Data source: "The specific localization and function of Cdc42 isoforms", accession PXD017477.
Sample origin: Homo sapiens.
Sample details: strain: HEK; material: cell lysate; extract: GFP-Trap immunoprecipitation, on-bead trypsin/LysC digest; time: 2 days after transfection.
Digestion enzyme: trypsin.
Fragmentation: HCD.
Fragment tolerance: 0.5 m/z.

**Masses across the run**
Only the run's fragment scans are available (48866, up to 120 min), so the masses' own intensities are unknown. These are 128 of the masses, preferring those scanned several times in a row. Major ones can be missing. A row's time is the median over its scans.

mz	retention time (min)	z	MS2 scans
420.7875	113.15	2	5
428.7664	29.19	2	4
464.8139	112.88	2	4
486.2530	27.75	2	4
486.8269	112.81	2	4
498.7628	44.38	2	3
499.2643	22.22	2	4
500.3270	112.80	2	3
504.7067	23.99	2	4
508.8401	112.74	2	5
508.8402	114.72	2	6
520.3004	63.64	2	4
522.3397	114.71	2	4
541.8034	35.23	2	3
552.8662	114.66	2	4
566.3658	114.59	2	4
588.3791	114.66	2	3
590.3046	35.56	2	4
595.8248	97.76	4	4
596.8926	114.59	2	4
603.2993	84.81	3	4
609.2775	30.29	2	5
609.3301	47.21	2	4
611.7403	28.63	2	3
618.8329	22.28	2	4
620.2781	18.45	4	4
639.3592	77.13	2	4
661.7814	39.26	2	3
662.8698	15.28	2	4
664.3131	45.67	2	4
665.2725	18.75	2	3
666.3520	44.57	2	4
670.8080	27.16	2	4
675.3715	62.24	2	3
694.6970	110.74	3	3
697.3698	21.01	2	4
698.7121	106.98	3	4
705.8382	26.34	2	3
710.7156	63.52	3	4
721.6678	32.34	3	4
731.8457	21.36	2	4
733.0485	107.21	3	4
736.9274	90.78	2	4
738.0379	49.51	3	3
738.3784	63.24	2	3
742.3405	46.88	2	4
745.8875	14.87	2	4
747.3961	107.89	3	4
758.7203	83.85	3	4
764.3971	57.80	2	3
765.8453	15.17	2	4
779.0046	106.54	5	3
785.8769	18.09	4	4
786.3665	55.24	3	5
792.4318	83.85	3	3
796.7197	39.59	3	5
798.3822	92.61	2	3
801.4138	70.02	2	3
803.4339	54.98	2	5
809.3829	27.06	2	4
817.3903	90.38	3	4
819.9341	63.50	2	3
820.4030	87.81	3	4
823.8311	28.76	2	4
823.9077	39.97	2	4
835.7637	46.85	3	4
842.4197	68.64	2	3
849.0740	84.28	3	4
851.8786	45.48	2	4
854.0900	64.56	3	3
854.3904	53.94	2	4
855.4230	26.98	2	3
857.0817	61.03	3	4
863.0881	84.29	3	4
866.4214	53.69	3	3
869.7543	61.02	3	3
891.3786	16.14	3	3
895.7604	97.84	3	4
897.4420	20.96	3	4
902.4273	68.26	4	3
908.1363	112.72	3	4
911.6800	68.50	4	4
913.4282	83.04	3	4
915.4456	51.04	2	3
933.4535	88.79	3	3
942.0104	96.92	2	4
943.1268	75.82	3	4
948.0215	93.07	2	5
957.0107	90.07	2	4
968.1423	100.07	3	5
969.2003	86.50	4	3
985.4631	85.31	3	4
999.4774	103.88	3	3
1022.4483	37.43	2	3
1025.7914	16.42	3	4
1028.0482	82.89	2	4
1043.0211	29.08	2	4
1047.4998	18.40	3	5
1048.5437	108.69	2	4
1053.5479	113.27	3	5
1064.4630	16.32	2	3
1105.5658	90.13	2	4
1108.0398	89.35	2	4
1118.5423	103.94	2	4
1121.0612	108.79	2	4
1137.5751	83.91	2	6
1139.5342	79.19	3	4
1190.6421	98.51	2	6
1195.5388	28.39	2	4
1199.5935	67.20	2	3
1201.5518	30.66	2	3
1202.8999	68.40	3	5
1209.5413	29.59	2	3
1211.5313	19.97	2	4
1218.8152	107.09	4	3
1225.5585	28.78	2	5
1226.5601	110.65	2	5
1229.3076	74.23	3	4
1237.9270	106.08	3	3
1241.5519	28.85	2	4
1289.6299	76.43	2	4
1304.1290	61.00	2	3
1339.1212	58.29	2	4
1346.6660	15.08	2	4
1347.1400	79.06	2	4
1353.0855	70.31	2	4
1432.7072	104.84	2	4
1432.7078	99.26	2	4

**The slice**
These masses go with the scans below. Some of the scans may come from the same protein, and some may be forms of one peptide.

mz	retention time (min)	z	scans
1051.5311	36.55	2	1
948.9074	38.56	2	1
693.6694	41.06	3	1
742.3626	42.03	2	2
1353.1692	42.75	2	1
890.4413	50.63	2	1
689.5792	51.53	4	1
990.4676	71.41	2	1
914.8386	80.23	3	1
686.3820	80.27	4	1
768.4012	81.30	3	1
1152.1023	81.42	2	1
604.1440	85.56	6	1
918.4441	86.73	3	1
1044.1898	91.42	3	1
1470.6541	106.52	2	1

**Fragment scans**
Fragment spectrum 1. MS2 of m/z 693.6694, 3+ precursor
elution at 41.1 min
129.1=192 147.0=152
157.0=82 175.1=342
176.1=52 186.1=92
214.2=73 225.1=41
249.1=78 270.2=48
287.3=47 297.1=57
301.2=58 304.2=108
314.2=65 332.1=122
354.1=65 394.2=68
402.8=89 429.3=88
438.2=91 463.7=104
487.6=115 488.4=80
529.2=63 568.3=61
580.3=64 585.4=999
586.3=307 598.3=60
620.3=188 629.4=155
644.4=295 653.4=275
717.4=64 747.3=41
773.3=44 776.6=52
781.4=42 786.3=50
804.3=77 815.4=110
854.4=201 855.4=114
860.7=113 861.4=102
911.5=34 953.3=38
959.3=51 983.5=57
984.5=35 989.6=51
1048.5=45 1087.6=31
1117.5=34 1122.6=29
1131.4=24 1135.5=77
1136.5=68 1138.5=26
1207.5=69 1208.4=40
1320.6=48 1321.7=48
Match: SSGQSAQLLSHEPGDPPCLR
Posterior probability: 90%
Protein: Nuclear pore complex protein Nup93 (NUP93, Q8N1F7)
Identified fragments: 147.0: a(2); 157.0: b(2)-H2O or y(1)-H2O; 175.1: y(1) or b(2); 214.2: b(3)-H2O; 270.2: y(2)-H2O; 332.1: a(4); 429.3: b(5)-H2O; 585.4: y(5); 586.3: y(5) isotope; 629.4: b(7)-NH3; 717.4: y(13) 2+; 781.4: y(14) 2+; 854.4: y(8); 860.7: y(16) 2+; 983.5: y(9); 984.5: y(9) isotope; 1320.6: y(12); 1321.7: y(12) isotope

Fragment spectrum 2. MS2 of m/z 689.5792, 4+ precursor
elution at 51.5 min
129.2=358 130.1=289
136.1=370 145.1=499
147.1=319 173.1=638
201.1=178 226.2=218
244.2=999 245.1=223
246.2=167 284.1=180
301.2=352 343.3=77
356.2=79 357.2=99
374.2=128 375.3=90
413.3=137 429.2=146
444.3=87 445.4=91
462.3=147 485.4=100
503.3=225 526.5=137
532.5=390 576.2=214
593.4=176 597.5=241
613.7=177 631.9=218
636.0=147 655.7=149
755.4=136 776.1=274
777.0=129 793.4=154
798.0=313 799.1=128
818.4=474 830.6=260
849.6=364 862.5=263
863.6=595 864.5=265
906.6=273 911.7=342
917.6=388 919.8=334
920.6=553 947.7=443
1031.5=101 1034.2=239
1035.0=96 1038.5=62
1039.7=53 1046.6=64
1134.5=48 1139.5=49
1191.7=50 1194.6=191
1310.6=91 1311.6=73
Match: RTFGMAEEYHRESMLVEWEQVK
Posterior probability: 99%
Protein: Nuclear pore complex protein Nup93 (NUP93, Q8N1F7)
Identified fragments: 129.2: a(1) or y(1)-H2O; 136.1: Y immonium; 147.1: y(1); 356.2: y(3)-H2O; 357.2: y(3)-NH3; 374.2: y(3); 444.3: b(4)-H2O; 445.4: b(4)-NH3; 462.3: b(4); 485.4: y(4)-H2O; 503.3: y(4); 532.5: b(13) 3+; 576.2: b(14) 3+ or b(5)-NH3; 593.4: b(5); 613.7: b(15) 3+; 793.4: b(7); 798.0: b(13) 2+; 818.4: y(6); 863.6: b(14) 2+; 917.6: y(7) or y(14) 2+; 919.8: b(15) 2+; 1034.2: b(17) 2+; 1046.6: y(16) 2+; 1191.7: b(19) 2+; 1194.6: a(10)

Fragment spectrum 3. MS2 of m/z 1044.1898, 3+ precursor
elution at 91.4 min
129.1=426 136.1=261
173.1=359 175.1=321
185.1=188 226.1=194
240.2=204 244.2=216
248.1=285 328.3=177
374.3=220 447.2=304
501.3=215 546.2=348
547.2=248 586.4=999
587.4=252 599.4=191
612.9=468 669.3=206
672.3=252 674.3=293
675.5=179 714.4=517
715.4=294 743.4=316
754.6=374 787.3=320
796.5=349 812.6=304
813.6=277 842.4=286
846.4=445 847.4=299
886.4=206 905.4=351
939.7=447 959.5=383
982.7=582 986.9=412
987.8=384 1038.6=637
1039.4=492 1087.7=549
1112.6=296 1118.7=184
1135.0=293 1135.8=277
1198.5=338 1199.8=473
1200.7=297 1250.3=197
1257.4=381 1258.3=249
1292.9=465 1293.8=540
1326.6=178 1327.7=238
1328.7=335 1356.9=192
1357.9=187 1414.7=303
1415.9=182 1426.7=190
Match: TAMDKADELYDRVDGLLHQLTLQSNQR
Posterior probability: 99%
Protein: Puratrophin-1 (PLEKHG4, Q58EX7)
Identified fragments: 136.1: Y immonium; 173.1: b(2); 175.1: y(1); 612.9: y(10) 2+; 669.3: y(11) 2+; 754.6: y(13) 2+; 796.5: b(21) 3+; 812.6: b(14) 2+; 846.4: y(7); 847.4: y(7) isotope; 939.7: y(16) 2+; 959.5: y(8); 986.9: y(25) 3+; 1087.7: y(9); 1199.8: y(20) 2+; 1250.3: b(22) 2+; 1257.4: y(21) 2+; 1292.9: y(22) 2+; 1356.9: y(23) 2+; 1414.7: b(25) 2+ or y(24) 2+

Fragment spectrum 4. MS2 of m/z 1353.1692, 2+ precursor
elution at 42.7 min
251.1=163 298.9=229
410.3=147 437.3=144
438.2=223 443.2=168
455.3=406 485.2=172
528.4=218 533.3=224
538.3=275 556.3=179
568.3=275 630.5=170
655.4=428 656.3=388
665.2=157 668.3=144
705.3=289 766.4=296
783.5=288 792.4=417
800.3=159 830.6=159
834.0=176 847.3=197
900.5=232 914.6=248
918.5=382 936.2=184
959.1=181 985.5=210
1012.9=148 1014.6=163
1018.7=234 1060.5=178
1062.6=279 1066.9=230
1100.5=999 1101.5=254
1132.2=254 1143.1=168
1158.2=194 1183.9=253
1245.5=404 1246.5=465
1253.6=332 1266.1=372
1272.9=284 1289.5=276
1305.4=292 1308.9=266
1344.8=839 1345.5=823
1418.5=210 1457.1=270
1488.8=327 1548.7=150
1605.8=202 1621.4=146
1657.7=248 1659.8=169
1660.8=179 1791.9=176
Match: KENALVQMADGNQAQLAMSHLNGHK
Posterior probability: 99%
Protein: Polypyrimidine tract-binding protein 1 (PTBP1, P26599)
Identified fragments: 437.3: y(4)-H2O; 438.2: y(4)-NH3; 443.2: b(4); 455.3: y(4); 528.4: a(5); 538.3: b(5)-H2O; 556.3: b(5); 568.3: y(5); 655.4: b(6); 705.3: y(6); 766.4: b(7)-NH3; 783.5: b(7); 792.4: y(7); 914.6: b(8); 985.5: b(9); 1100.5: b(10); 1101.5: b(10) isotope; 1132.2: y(21) 2+; 1253.6: b(12)-H2O; 1548.7: y(14); 1605.8: y(15); 1791.9: y(17)

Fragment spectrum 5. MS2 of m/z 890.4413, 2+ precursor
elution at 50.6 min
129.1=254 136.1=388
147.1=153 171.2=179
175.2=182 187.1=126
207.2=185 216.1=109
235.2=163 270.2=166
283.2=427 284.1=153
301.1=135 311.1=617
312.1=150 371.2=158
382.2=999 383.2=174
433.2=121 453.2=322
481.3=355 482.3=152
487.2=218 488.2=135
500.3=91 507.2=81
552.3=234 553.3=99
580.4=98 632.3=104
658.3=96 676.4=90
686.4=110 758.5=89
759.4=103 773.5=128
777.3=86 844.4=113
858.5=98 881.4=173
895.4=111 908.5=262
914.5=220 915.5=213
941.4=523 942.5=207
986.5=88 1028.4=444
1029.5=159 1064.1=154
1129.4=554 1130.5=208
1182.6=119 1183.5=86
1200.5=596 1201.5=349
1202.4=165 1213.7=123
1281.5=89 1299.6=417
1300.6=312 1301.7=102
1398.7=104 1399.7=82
Match: FYAVVATSPASWESHK
Posterior probability: 99%
Protein: Unconventional myosin-XIX (MYO19, Q96H55)
Identified fragments: 129.1: y(1)-H2O; 136.1: Y immonium; 147.1: y(1); 283.2: a(2); 284.1: y(2); 311.1: b(2); 371.2: y(3); 382.2: b(3); 383.2: b(3) isotope; 453.2: a(4); 481.3: b(4); 482.3: b(4) isotope; 500.3: y(4); 552.3: a(5); 580.4: b(5); 686.4: y(5); 844.4: y(7); 881.4: parent-H2O 2+; 941.4: y(8); 942.5: y(8) isotope; 1028.4: y(9); 1029.5: y(9) isotope; 1129.4: y(10); 1130.5: y(10) isotope; 1200.5: y(11); 1201.5: y(11) isotope; 1281.5: y(12)-H2O; 1299.6: y(12); 1300.6: y(12) isotope; 1398.7: y(13); 1399.7: y(13) isotope

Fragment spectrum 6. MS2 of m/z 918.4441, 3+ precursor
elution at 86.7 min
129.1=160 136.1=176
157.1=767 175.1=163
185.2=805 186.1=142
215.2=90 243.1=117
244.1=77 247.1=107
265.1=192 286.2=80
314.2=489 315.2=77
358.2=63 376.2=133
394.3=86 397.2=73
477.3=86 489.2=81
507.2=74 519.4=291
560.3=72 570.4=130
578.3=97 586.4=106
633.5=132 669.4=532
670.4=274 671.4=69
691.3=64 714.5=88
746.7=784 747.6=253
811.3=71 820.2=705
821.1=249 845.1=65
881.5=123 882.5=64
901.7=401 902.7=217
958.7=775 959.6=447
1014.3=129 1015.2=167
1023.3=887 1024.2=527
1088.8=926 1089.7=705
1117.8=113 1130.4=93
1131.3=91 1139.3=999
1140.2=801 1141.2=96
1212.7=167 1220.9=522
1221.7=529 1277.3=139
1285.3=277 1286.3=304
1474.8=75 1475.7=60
Match: ALEYTMENYFPELDRPDVPQGLR
Posterior probability: 99%
Protein: Puratrophin-1 (PLEKHG4, Q58EX7)
Identified fragments: 136.1: Y immonium; 157.1: a(2) or y(1)-H2O; 175.1: y(1); 185.2: b(2); 286.2: a(3); 314.2: b(3); 477.3: b(4); 519.4: y(9) 2+; 560.3: b(5)-H2O; 570.4: y(5); 578.3: b(5); 633.5: y(11) 2+; 669.4: y(6); 670.4: y(6) isotope; 691.3: b(6)-H2O; 746.7: y(13) 2+; 820.2: y(14) 2+; 881.5: y(8); 882.5: y(8) isotope; 901.7: y(15) 2+; 958.7: y(16) 2+; 1023.3: y(17) 2+; 1088.8: y(18) 2+; 1139.3: y(19) 2+; 1220.9: y(20) 2+; 1285.3: y(21) 2+; 1474.8: y(13)-NH3; 1475.7: y(13)-NH3 isotope

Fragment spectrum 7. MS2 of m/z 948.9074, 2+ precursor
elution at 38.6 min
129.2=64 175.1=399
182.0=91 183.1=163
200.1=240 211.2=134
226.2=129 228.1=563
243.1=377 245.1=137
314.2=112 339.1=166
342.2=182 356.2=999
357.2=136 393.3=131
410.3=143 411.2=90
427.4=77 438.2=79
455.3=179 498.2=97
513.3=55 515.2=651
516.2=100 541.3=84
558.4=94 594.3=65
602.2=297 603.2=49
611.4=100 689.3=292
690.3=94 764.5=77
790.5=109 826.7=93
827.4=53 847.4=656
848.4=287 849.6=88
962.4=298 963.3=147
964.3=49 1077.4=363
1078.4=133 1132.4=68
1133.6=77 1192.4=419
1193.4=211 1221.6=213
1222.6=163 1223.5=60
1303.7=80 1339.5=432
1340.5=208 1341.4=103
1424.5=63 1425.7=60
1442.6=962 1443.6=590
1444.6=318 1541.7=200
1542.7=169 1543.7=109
Match: LNQVCFDDDGTSSPQDR
Posterior probability: 90%
Protein: Nuclear pore complex protein Nup93 (NUP93, Q8N1F7)
Identified fragments: 175.1: y(1); 200.1: a(2); 211.2: b(2)-NH3; 228.1: b(2); 339.1: b(3)-NH3; 356.2: b(3); 357.2: b(3) isotope; 427.4: a(4); 438.2: b(4)-NH3; 455.3: b(4); 498.2: y(4)-NH3; 515.2: y(4); 516.2: y(4) isotope; 541.3: b(5)-NH3; 558.4: b(5); 602.2: y(5); 603.2: y(5) isotope; 689.3: y(6); 690.3: y(6) isotope; 790.5: y(7); 847.4: y(8); 848.4: y(8) isotope; 962.4: y(9); 963.3: y(9) isotope; 1077.4: y(10); 1078.4: y(10) isotope; 1192.4: y(11); 1193.4: y(11) isotope; 1339.5: y(12); 1340.5: y(12) isotope; 1424.5: y(13)-H2O; 1425.7: y(13)-H2O isotope; 1442.6: y(13); 1443.6: y(13) isotope; 1541.7: y(14); 1542.7: y(14) isotope

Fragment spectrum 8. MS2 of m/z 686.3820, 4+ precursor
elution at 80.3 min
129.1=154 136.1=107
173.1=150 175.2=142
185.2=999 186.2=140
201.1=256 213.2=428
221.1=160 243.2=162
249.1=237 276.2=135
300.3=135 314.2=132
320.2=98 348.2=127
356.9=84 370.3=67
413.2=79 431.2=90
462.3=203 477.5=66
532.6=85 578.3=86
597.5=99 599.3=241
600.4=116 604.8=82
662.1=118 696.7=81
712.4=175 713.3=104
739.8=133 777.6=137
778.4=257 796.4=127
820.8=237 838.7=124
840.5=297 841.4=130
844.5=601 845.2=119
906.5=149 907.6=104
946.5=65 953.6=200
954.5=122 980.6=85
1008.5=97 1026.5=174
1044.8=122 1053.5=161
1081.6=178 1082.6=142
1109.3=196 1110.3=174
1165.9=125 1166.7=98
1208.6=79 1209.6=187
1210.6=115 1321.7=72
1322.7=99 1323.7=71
Match: VLAELEQERPGVVLQQLQLHWTR
Posterior probability: 99%
Protein: Puratrophin-1 (PLEKHG4, Q58EX7)
Identified fragments: 175.2: y(1); 185.2: a(2); 213.2: b(2); 276.2: y(2); 300.3: y(4) 2+; 356.9: y(5) 2+; 413.2: b(4); 462.3: y(3); 477.5: y(7) 2+; 599.3: y(4); 600.4: y(4) isotope; 696.7: y(17) 3+; 712.4: y(5); 713.3: y(5) isotope; 777.6: y(19) 3+; 840.5: y(6); 841.4: y(6) isotope; 844.5: y(21) 3+; 953.6: y(7); 954.5: y(7) isotope; 980.6: y(16) 2+; 1044.8: y(17) 2+; 1081.6: y(8); 1082.6: y(8) isotope; 1109.3: y(18) 2+; 1165.9: y(19) 2+; 1209.6: y(9); 1210.6: y(9) isotope; 1321.7: b(12); 1322.7: y(10); 1323.7: y(10) isotope

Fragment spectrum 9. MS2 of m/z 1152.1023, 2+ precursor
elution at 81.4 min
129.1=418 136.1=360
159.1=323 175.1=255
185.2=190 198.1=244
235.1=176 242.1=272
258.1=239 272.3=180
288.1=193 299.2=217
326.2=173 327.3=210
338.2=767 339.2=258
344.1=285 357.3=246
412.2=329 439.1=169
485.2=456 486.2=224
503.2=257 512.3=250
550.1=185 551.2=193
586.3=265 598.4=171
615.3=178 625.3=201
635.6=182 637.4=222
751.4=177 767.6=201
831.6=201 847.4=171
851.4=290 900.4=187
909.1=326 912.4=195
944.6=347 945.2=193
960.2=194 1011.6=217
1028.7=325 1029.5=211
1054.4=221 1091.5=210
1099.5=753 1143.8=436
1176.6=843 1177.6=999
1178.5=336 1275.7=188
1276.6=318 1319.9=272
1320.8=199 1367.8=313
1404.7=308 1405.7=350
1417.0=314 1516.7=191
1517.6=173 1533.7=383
Match: ELTWLKQEVPEVTLSPDYR
Posterior probability: 99%
Protein: Puratrophin-1 (PLEKHG4, Q58EX7)
Identified fragments: 136.1: Y immonium; 159.1: W immonium; 175.1: y(1); 326.2: b(3)-H2O; 338.2: y(2); 344.1: b(3); 512.3: b(4)-H2O; 615.3: a(5); 625.3: b(5)-H2O; 637.4: y(5); 851.4: y(7); 1011.6: b(8)-NH3; 1028.7: b(8); 1029.5: b(8) isotope; 1176.6: y(10); 1275.7: y(11); 1404.7: y(12)

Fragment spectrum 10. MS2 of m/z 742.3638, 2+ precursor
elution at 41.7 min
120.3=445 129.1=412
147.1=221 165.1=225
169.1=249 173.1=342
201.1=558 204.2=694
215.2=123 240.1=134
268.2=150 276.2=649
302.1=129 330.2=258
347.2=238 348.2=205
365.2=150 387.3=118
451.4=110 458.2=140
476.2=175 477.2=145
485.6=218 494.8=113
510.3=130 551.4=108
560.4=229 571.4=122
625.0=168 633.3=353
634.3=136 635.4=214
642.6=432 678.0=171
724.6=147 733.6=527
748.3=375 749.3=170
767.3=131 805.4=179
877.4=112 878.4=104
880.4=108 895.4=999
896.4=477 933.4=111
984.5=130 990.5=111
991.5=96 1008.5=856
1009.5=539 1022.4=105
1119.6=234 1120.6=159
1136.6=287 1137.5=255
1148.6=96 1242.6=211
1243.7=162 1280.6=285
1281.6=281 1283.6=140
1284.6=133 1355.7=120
Match: EAFQLFDRTGDGK
Posterior probability: 99%
Protein: Myosin light polypeptide 6 (MYL6, P60660)
Identified fragments: 129.1: y(1)-H2O; 147.1: y(1); 173.1: a(2); 201.1: b(2); 204.2: y(2); 302.1: y(3)-NH3; 330.2: b(3)-H2O; 348.2: b(3); 458.2: b(4)-H2O; 476.2: b(4); 477.2: y(5); 571.4: b(5)-H2O; 633.3: y(6); 634.3: y(6) isotope; 642.6: y(11) 2+; 678.0: y(12) 2+; 733.6: parent-H2O 2+; 748.3: y(7); 749.3: y(7) isotope; 877.4: y(8)-H2O; 895.4: y(8); 896.4: y(8) isotope; 990.5: y(9)-H2O or b(8)-NH3; 1008.5: y(9); 1009.5: y(9) isotope; 1119.6: y(10)-NH3; 1120.6: y(10)-NH3 isotope; 1136.6: y(10); 1137.5: y(10) isotope; 1148.6: b(10)-NH3; 1280.6: b(11); 1281.6: b(11) isotope; 1283.6: y(11); 1284.6: y(11) isotope

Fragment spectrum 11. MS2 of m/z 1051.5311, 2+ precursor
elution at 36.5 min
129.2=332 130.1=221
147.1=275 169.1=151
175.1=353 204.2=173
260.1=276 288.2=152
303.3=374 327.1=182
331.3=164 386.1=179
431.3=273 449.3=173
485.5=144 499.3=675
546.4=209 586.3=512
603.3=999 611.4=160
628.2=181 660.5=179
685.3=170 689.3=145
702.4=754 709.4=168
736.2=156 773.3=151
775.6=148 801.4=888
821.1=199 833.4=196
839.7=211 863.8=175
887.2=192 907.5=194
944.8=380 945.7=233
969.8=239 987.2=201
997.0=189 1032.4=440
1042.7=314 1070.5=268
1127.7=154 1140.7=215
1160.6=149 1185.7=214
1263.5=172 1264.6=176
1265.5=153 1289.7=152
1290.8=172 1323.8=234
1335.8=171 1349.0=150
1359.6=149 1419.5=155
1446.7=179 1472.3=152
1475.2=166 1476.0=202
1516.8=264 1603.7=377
Match: TRELQSMADQEQVSPAAIK
Posterior probability: 99%
Protein: Pyrroline-5-carboxylate reductase 1, mitochondrial (PYCR1, P32322)
Identified fragments: 129.2: y(1)-H2O; 147.1: y(1); 260.1: y(2); 331.3: y(3); 499.3: y(5); 586.3: y(6); 611.4: b(5)-NH3; 628.2: b(5); 685.3: y(7) or y(13)-H2O 2+; 709.4: b(12) 2+; 1032.4: b(9); 1042.7: parent-H2O 2+; 1070.5: y(10); 1160.6: b(10); 1185.7: y(11); 1516.8: b(13); 1603.7: b(14)

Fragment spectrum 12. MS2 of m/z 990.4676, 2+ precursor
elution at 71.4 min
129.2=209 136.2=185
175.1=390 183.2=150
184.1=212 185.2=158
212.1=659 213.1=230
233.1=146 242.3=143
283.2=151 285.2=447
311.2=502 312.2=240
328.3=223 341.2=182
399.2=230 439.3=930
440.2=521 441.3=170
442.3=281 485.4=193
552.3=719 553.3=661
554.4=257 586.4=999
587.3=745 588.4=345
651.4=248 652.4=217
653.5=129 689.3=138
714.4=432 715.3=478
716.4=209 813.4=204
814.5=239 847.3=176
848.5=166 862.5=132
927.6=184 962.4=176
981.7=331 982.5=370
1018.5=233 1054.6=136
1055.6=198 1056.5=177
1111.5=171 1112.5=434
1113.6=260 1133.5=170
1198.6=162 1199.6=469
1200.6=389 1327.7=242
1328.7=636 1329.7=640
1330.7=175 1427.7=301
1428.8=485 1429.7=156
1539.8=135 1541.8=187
Match: FHNWFDDRAWYPLGR
Posterior probability: 99%
Protein: Dolichyl-diphosphooligosaccharide--protein glycosyltransferase subunit STT3A (STT3A, P46977)
Identified fragments: 136.2: Y immonium; 175.1: y(1); 285.2: b(2); 328.3: y(3)-NH3; 399.2: b(3); 442.3: y(4); 714.4: b(5)-H2O; 715.3: b(5)-NH3; 716.4: b(5)-NH3 isotope; 847.3: b(6); 862.5: y(7); 962.4: b(7); 981.7: parent-H2O 2+; 1018.5: y(8); 1133.5: y(9)

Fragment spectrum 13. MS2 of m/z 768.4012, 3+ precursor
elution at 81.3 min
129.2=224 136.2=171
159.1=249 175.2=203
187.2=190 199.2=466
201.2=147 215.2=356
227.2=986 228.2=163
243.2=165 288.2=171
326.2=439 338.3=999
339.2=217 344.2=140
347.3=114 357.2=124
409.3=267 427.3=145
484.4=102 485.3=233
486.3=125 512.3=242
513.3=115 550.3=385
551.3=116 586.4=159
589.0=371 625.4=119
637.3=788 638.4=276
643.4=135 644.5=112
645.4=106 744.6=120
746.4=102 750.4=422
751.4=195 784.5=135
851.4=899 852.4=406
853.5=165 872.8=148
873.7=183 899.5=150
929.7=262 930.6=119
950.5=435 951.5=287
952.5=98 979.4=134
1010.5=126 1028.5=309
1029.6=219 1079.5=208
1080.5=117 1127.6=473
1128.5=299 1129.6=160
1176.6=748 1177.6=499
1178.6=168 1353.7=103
Same neutral mass as scan 9, in a different charge state and at about the same time. The peaks in common include scan 9's b(3), b(8), y(1), y(2), y(5), y(7) and y(10).
Match: ELTWLKQEVPEVTLSPDYR
Posterior probability: 99%
Protein: Puratrophin-1 (PLEKHG4, Q58EX7)
Identified fragments: 136.2: Y immonium; 159.1: W immonium; 175.2: y(1); 215.2: a(2); 227.2: y(3) 2+; 243.2: b(2); 326.2: b(3)-H2O; 338.3: y(2); 344.2: b(3); 512.3: b(4)-H2O; 550.3: y(4); 551.3: y(4) isotope; 589.0: y(10) 2+; 625.4: b(5)-H2O; 637.3: y(5); 643.4: b(5); 750.4: y(6); 751.4: y(6) isotope; 851.4: y(7); 852.4: y(7) isotope; 899.5: b(7); 950.5: y(8); 951.5: y(8) isotope; 1010.5: b(8)-H2O; 1028.5: b(8); 1029.6: b(8) isotope; 1079.5: y(9); 1080.5: y(9) isotope; 1127.6: b(9); 1128.5: b(9) isotope; 1176.6: y(10); 1177.6: y(10) isotope; 1353.7: b(11)

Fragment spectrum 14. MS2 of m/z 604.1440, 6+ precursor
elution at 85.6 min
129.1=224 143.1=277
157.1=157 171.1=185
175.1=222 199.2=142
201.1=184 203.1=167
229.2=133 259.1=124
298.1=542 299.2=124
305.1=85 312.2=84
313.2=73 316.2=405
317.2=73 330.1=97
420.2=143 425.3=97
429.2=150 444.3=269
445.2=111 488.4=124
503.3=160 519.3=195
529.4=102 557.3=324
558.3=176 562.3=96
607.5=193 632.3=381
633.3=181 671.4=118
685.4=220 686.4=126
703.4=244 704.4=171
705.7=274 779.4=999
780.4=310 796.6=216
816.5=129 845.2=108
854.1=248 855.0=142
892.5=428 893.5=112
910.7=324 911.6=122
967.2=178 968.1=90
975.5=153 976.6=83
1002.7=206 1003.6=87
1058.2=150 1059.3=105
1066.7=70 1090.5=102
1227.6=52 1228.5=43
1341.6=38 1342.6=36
Match: KMALIQMGSVEEAVQALIDLHNHDLGENHHLR selected as M+1
Posterior probability: 85%
Protein: Polypyrimidine tract-binding protein 1 (PTBP1, P26599)
Identified fragments: 175.1: y(1); 425.3: y(3); 444.3: b(4); 445.2: b(4) isotope; 488.4: y(8) 2+; 557.3: b(5); 562.3: y(4); 671.4: y(11) 2+; 685.4: b(6); 686.4: b(6) isotope; 796.6: y(13) 2+; 816.5: b(7); 854.1: y(14) 2+ or y(22) 3+; 910.7: y(15) 2+; 967.2: y(16) 2+; 975.5: y(8); 976.6: y(8) isotope; 1002.7: y(17) 2+; 1066.7: y(18) 2+; 1090.5: y(9); 1227.6: y(10); 1228.5: y(10) isotope; 1341.6: y(11); 1342.6: y(11) isotope

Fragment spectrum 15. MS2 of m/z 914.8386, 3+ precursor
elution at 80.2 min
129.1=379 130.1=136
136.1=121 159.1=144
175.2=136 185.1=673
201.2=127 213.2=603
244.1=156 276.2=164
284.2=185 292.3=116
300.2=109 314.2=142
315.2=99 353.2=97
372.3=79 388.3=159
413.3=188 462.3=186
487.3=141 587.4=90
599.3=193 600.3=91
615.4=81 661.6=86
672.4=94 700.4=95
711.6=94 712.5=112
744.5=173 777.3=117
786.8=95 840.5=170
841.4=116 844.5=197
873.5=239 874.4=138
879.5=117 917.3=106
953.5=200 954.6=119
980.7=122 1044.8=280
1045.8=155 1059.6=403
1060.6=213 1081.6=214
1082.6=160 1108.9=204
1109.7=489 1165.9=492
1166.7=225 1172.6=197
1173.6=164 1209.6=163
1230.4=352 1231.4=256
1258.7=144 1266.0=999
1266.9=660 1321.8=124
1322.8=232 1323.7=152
Same neutral mass as scan 8, in a different charge state and at about the same time. Recurring here: scan 8's y(7), y(8), y(9), y(10), y(16) 2+, y(17) 2+, y(19) 2+ and y(21) 3+.
Match: VLAELEQERPGVVLQQLQLHWTR
Posterior probability: 99%
Protein: Puratrophin-1 (PLEKHG4, Q58EX7)
Identified fragments: 159.1: W immonium; 175.2: y(1); 185.1: a(2); 213.2: b(2); 276.2: y(2); 284.2: b(3); 300.2: y(4) 2+; 413.3: b(4); 462.3: y(3); 599.3: y(4); 600.3: y(4) isotope; 661.6: b(12) 2+; 711.6: y(11) 2+; 712.5: y(5); 840.5: y(6); 841.4: y(6) isotope; 844.5: y(21) 3+; 953.5: y(7); 954.6: y(7) isotope; 980.7: y(16) 2+; 1044.8: y(17) 2+; 1081.6: y(8); 1082.6: y(8) isotope; 1165.9: y(19) 2+; 1209.6: y(9); 1230.4: y(20) 2+; 1266.0: y(21) 2+; 1321.8: b(12); 1322.8: y(10); 1323.7: y(10) isotope

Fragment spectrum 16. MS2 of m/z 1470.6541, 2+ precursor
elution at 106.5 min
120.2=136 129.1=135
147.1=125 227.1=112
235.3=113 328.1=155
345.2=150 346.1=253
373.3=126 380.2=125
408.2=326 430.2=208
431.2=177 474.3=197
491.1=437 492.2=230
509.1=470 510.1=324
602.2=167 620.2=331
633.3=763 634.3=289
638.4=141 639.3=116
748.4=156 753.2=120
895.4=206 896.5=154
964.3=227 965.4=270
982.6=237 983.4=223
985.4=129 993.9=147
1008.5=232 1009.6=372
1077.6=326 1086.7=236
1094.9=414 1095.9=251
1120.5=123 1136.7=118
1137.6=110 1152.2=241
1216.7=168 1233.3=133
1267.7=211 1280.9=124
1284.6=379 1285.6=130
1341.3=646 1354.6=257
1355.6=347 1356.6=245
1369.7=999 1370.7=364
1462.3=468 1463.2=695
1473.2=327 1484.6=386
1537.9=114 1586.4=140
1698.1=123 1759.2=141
Compared with scan 10, this peptide measures about 1456.58 Da heavier. Shared peaks include scan 10's y(1), y(6), y(7), y(8), y(9) and y(10).
Match: [+42.0106]-CDFTEDQTAEFKEAFQLFDRTGDGK
Posterior probability: 90%
Protein: Myosin light polypeptide 6 (MYL6, P60660)
Identified fragments: 120.2: F immonium; 129.1: y(1)-H2O; 147.1: y(1); 380.2: a(3); 408.2: b(3); 491.1: b(4)-H2O; 509.1: b(4); 620.2: b(5)-H2O; 633.3: y(6); 634.3: y(6) isotope; 638.4: b(5); 748.4: y(7); 753.2: b(6); 895.4: y(8); 964.3: b(8)-H2O; 965.4: b(8)-NH3; 1008.5: y(9); 1094.9: y(19) 2+; 1136.7: y(10); 1152.2: y(20) 2+; 1216.7: y(21) 2+; 1354.6: y(12); 1586.4: b(13)

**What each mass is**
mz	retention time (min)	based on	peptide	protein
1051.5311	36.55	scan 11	TRELQSMADQEQVSPAAIK	PYCR1
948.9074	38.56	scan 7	LNQVCFDDDGTSSPQDR	NUP93
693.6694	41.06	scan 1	SSGQSAQLLSHEPGDPPCLR	NUP93
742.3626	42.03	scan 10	EAFQLFDRTGDGK	MYL6
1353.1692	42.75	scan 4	KENALVQMADGNQAQLAMSHLNGHK	PTBP1
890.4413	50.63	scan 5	FYAVVATSPASWESHK	MYO19
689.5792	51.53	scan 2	RTFGMAEEYHRESMLVEWEQVK	NUP93
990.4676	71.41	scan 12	FHNWFDDRAWYPLGR	STT3A
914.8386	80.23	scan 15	VLAELEQERPGVVLQQLQLHWTR	PLEKHG4
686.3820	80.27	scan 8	VLAELEQERPGVVLQQLQLHWTR	PLEKHG4
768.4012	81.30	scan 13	ELTWLKQEVPEVTLSPDYR	PLEKHG4
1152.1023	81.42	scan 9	ELTWLKQEVPEVTLSPDYR	PLEKHG4
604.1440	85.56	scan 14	KMALIQMGSVEEAVQALIDLHNHDLGENHHLR selected as M+1	PTBP1
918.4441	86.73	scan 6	ALEYTMENYFPELDRPDVPQGLR	PLEKHG4
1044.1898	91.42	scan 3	TAMDKADELYDRVDGLLHQLTLQSNQR	PLEKHG4
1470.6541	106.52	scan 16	[+42.0106]-CDFTEDQTAEFKEAFQLFDRTGDGK	MYL6

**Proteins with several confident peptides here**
- Scans 1, 2 and 7: 3 peptides of Nuclear pore complex protein Nup93 (NUP93, Q8N1F7). These scans cover residues 120-141, 418-434 and 505-524 of its 819 residues.
- Scans 3, 6, 8, 9, 13 and 15: 4 peptides of Puratrophin-1 (PLEKHG4, Q58EX7). These scans cover residues 400-445, 575-597 and 750-772 of its 1191 residues.
- Scans 4 and 14: 2 peptides of Polypyrimidine tract-binding protein 1 (PTBP1, P26599). These scans cover residues 400-424 and 518-549 of its 557 residues.
- Scans 10 and 16: 2 peptides of Myosin light polypeptide 6 (MYL6, P60660). These scans cover residues 2-26 of its 151 residues.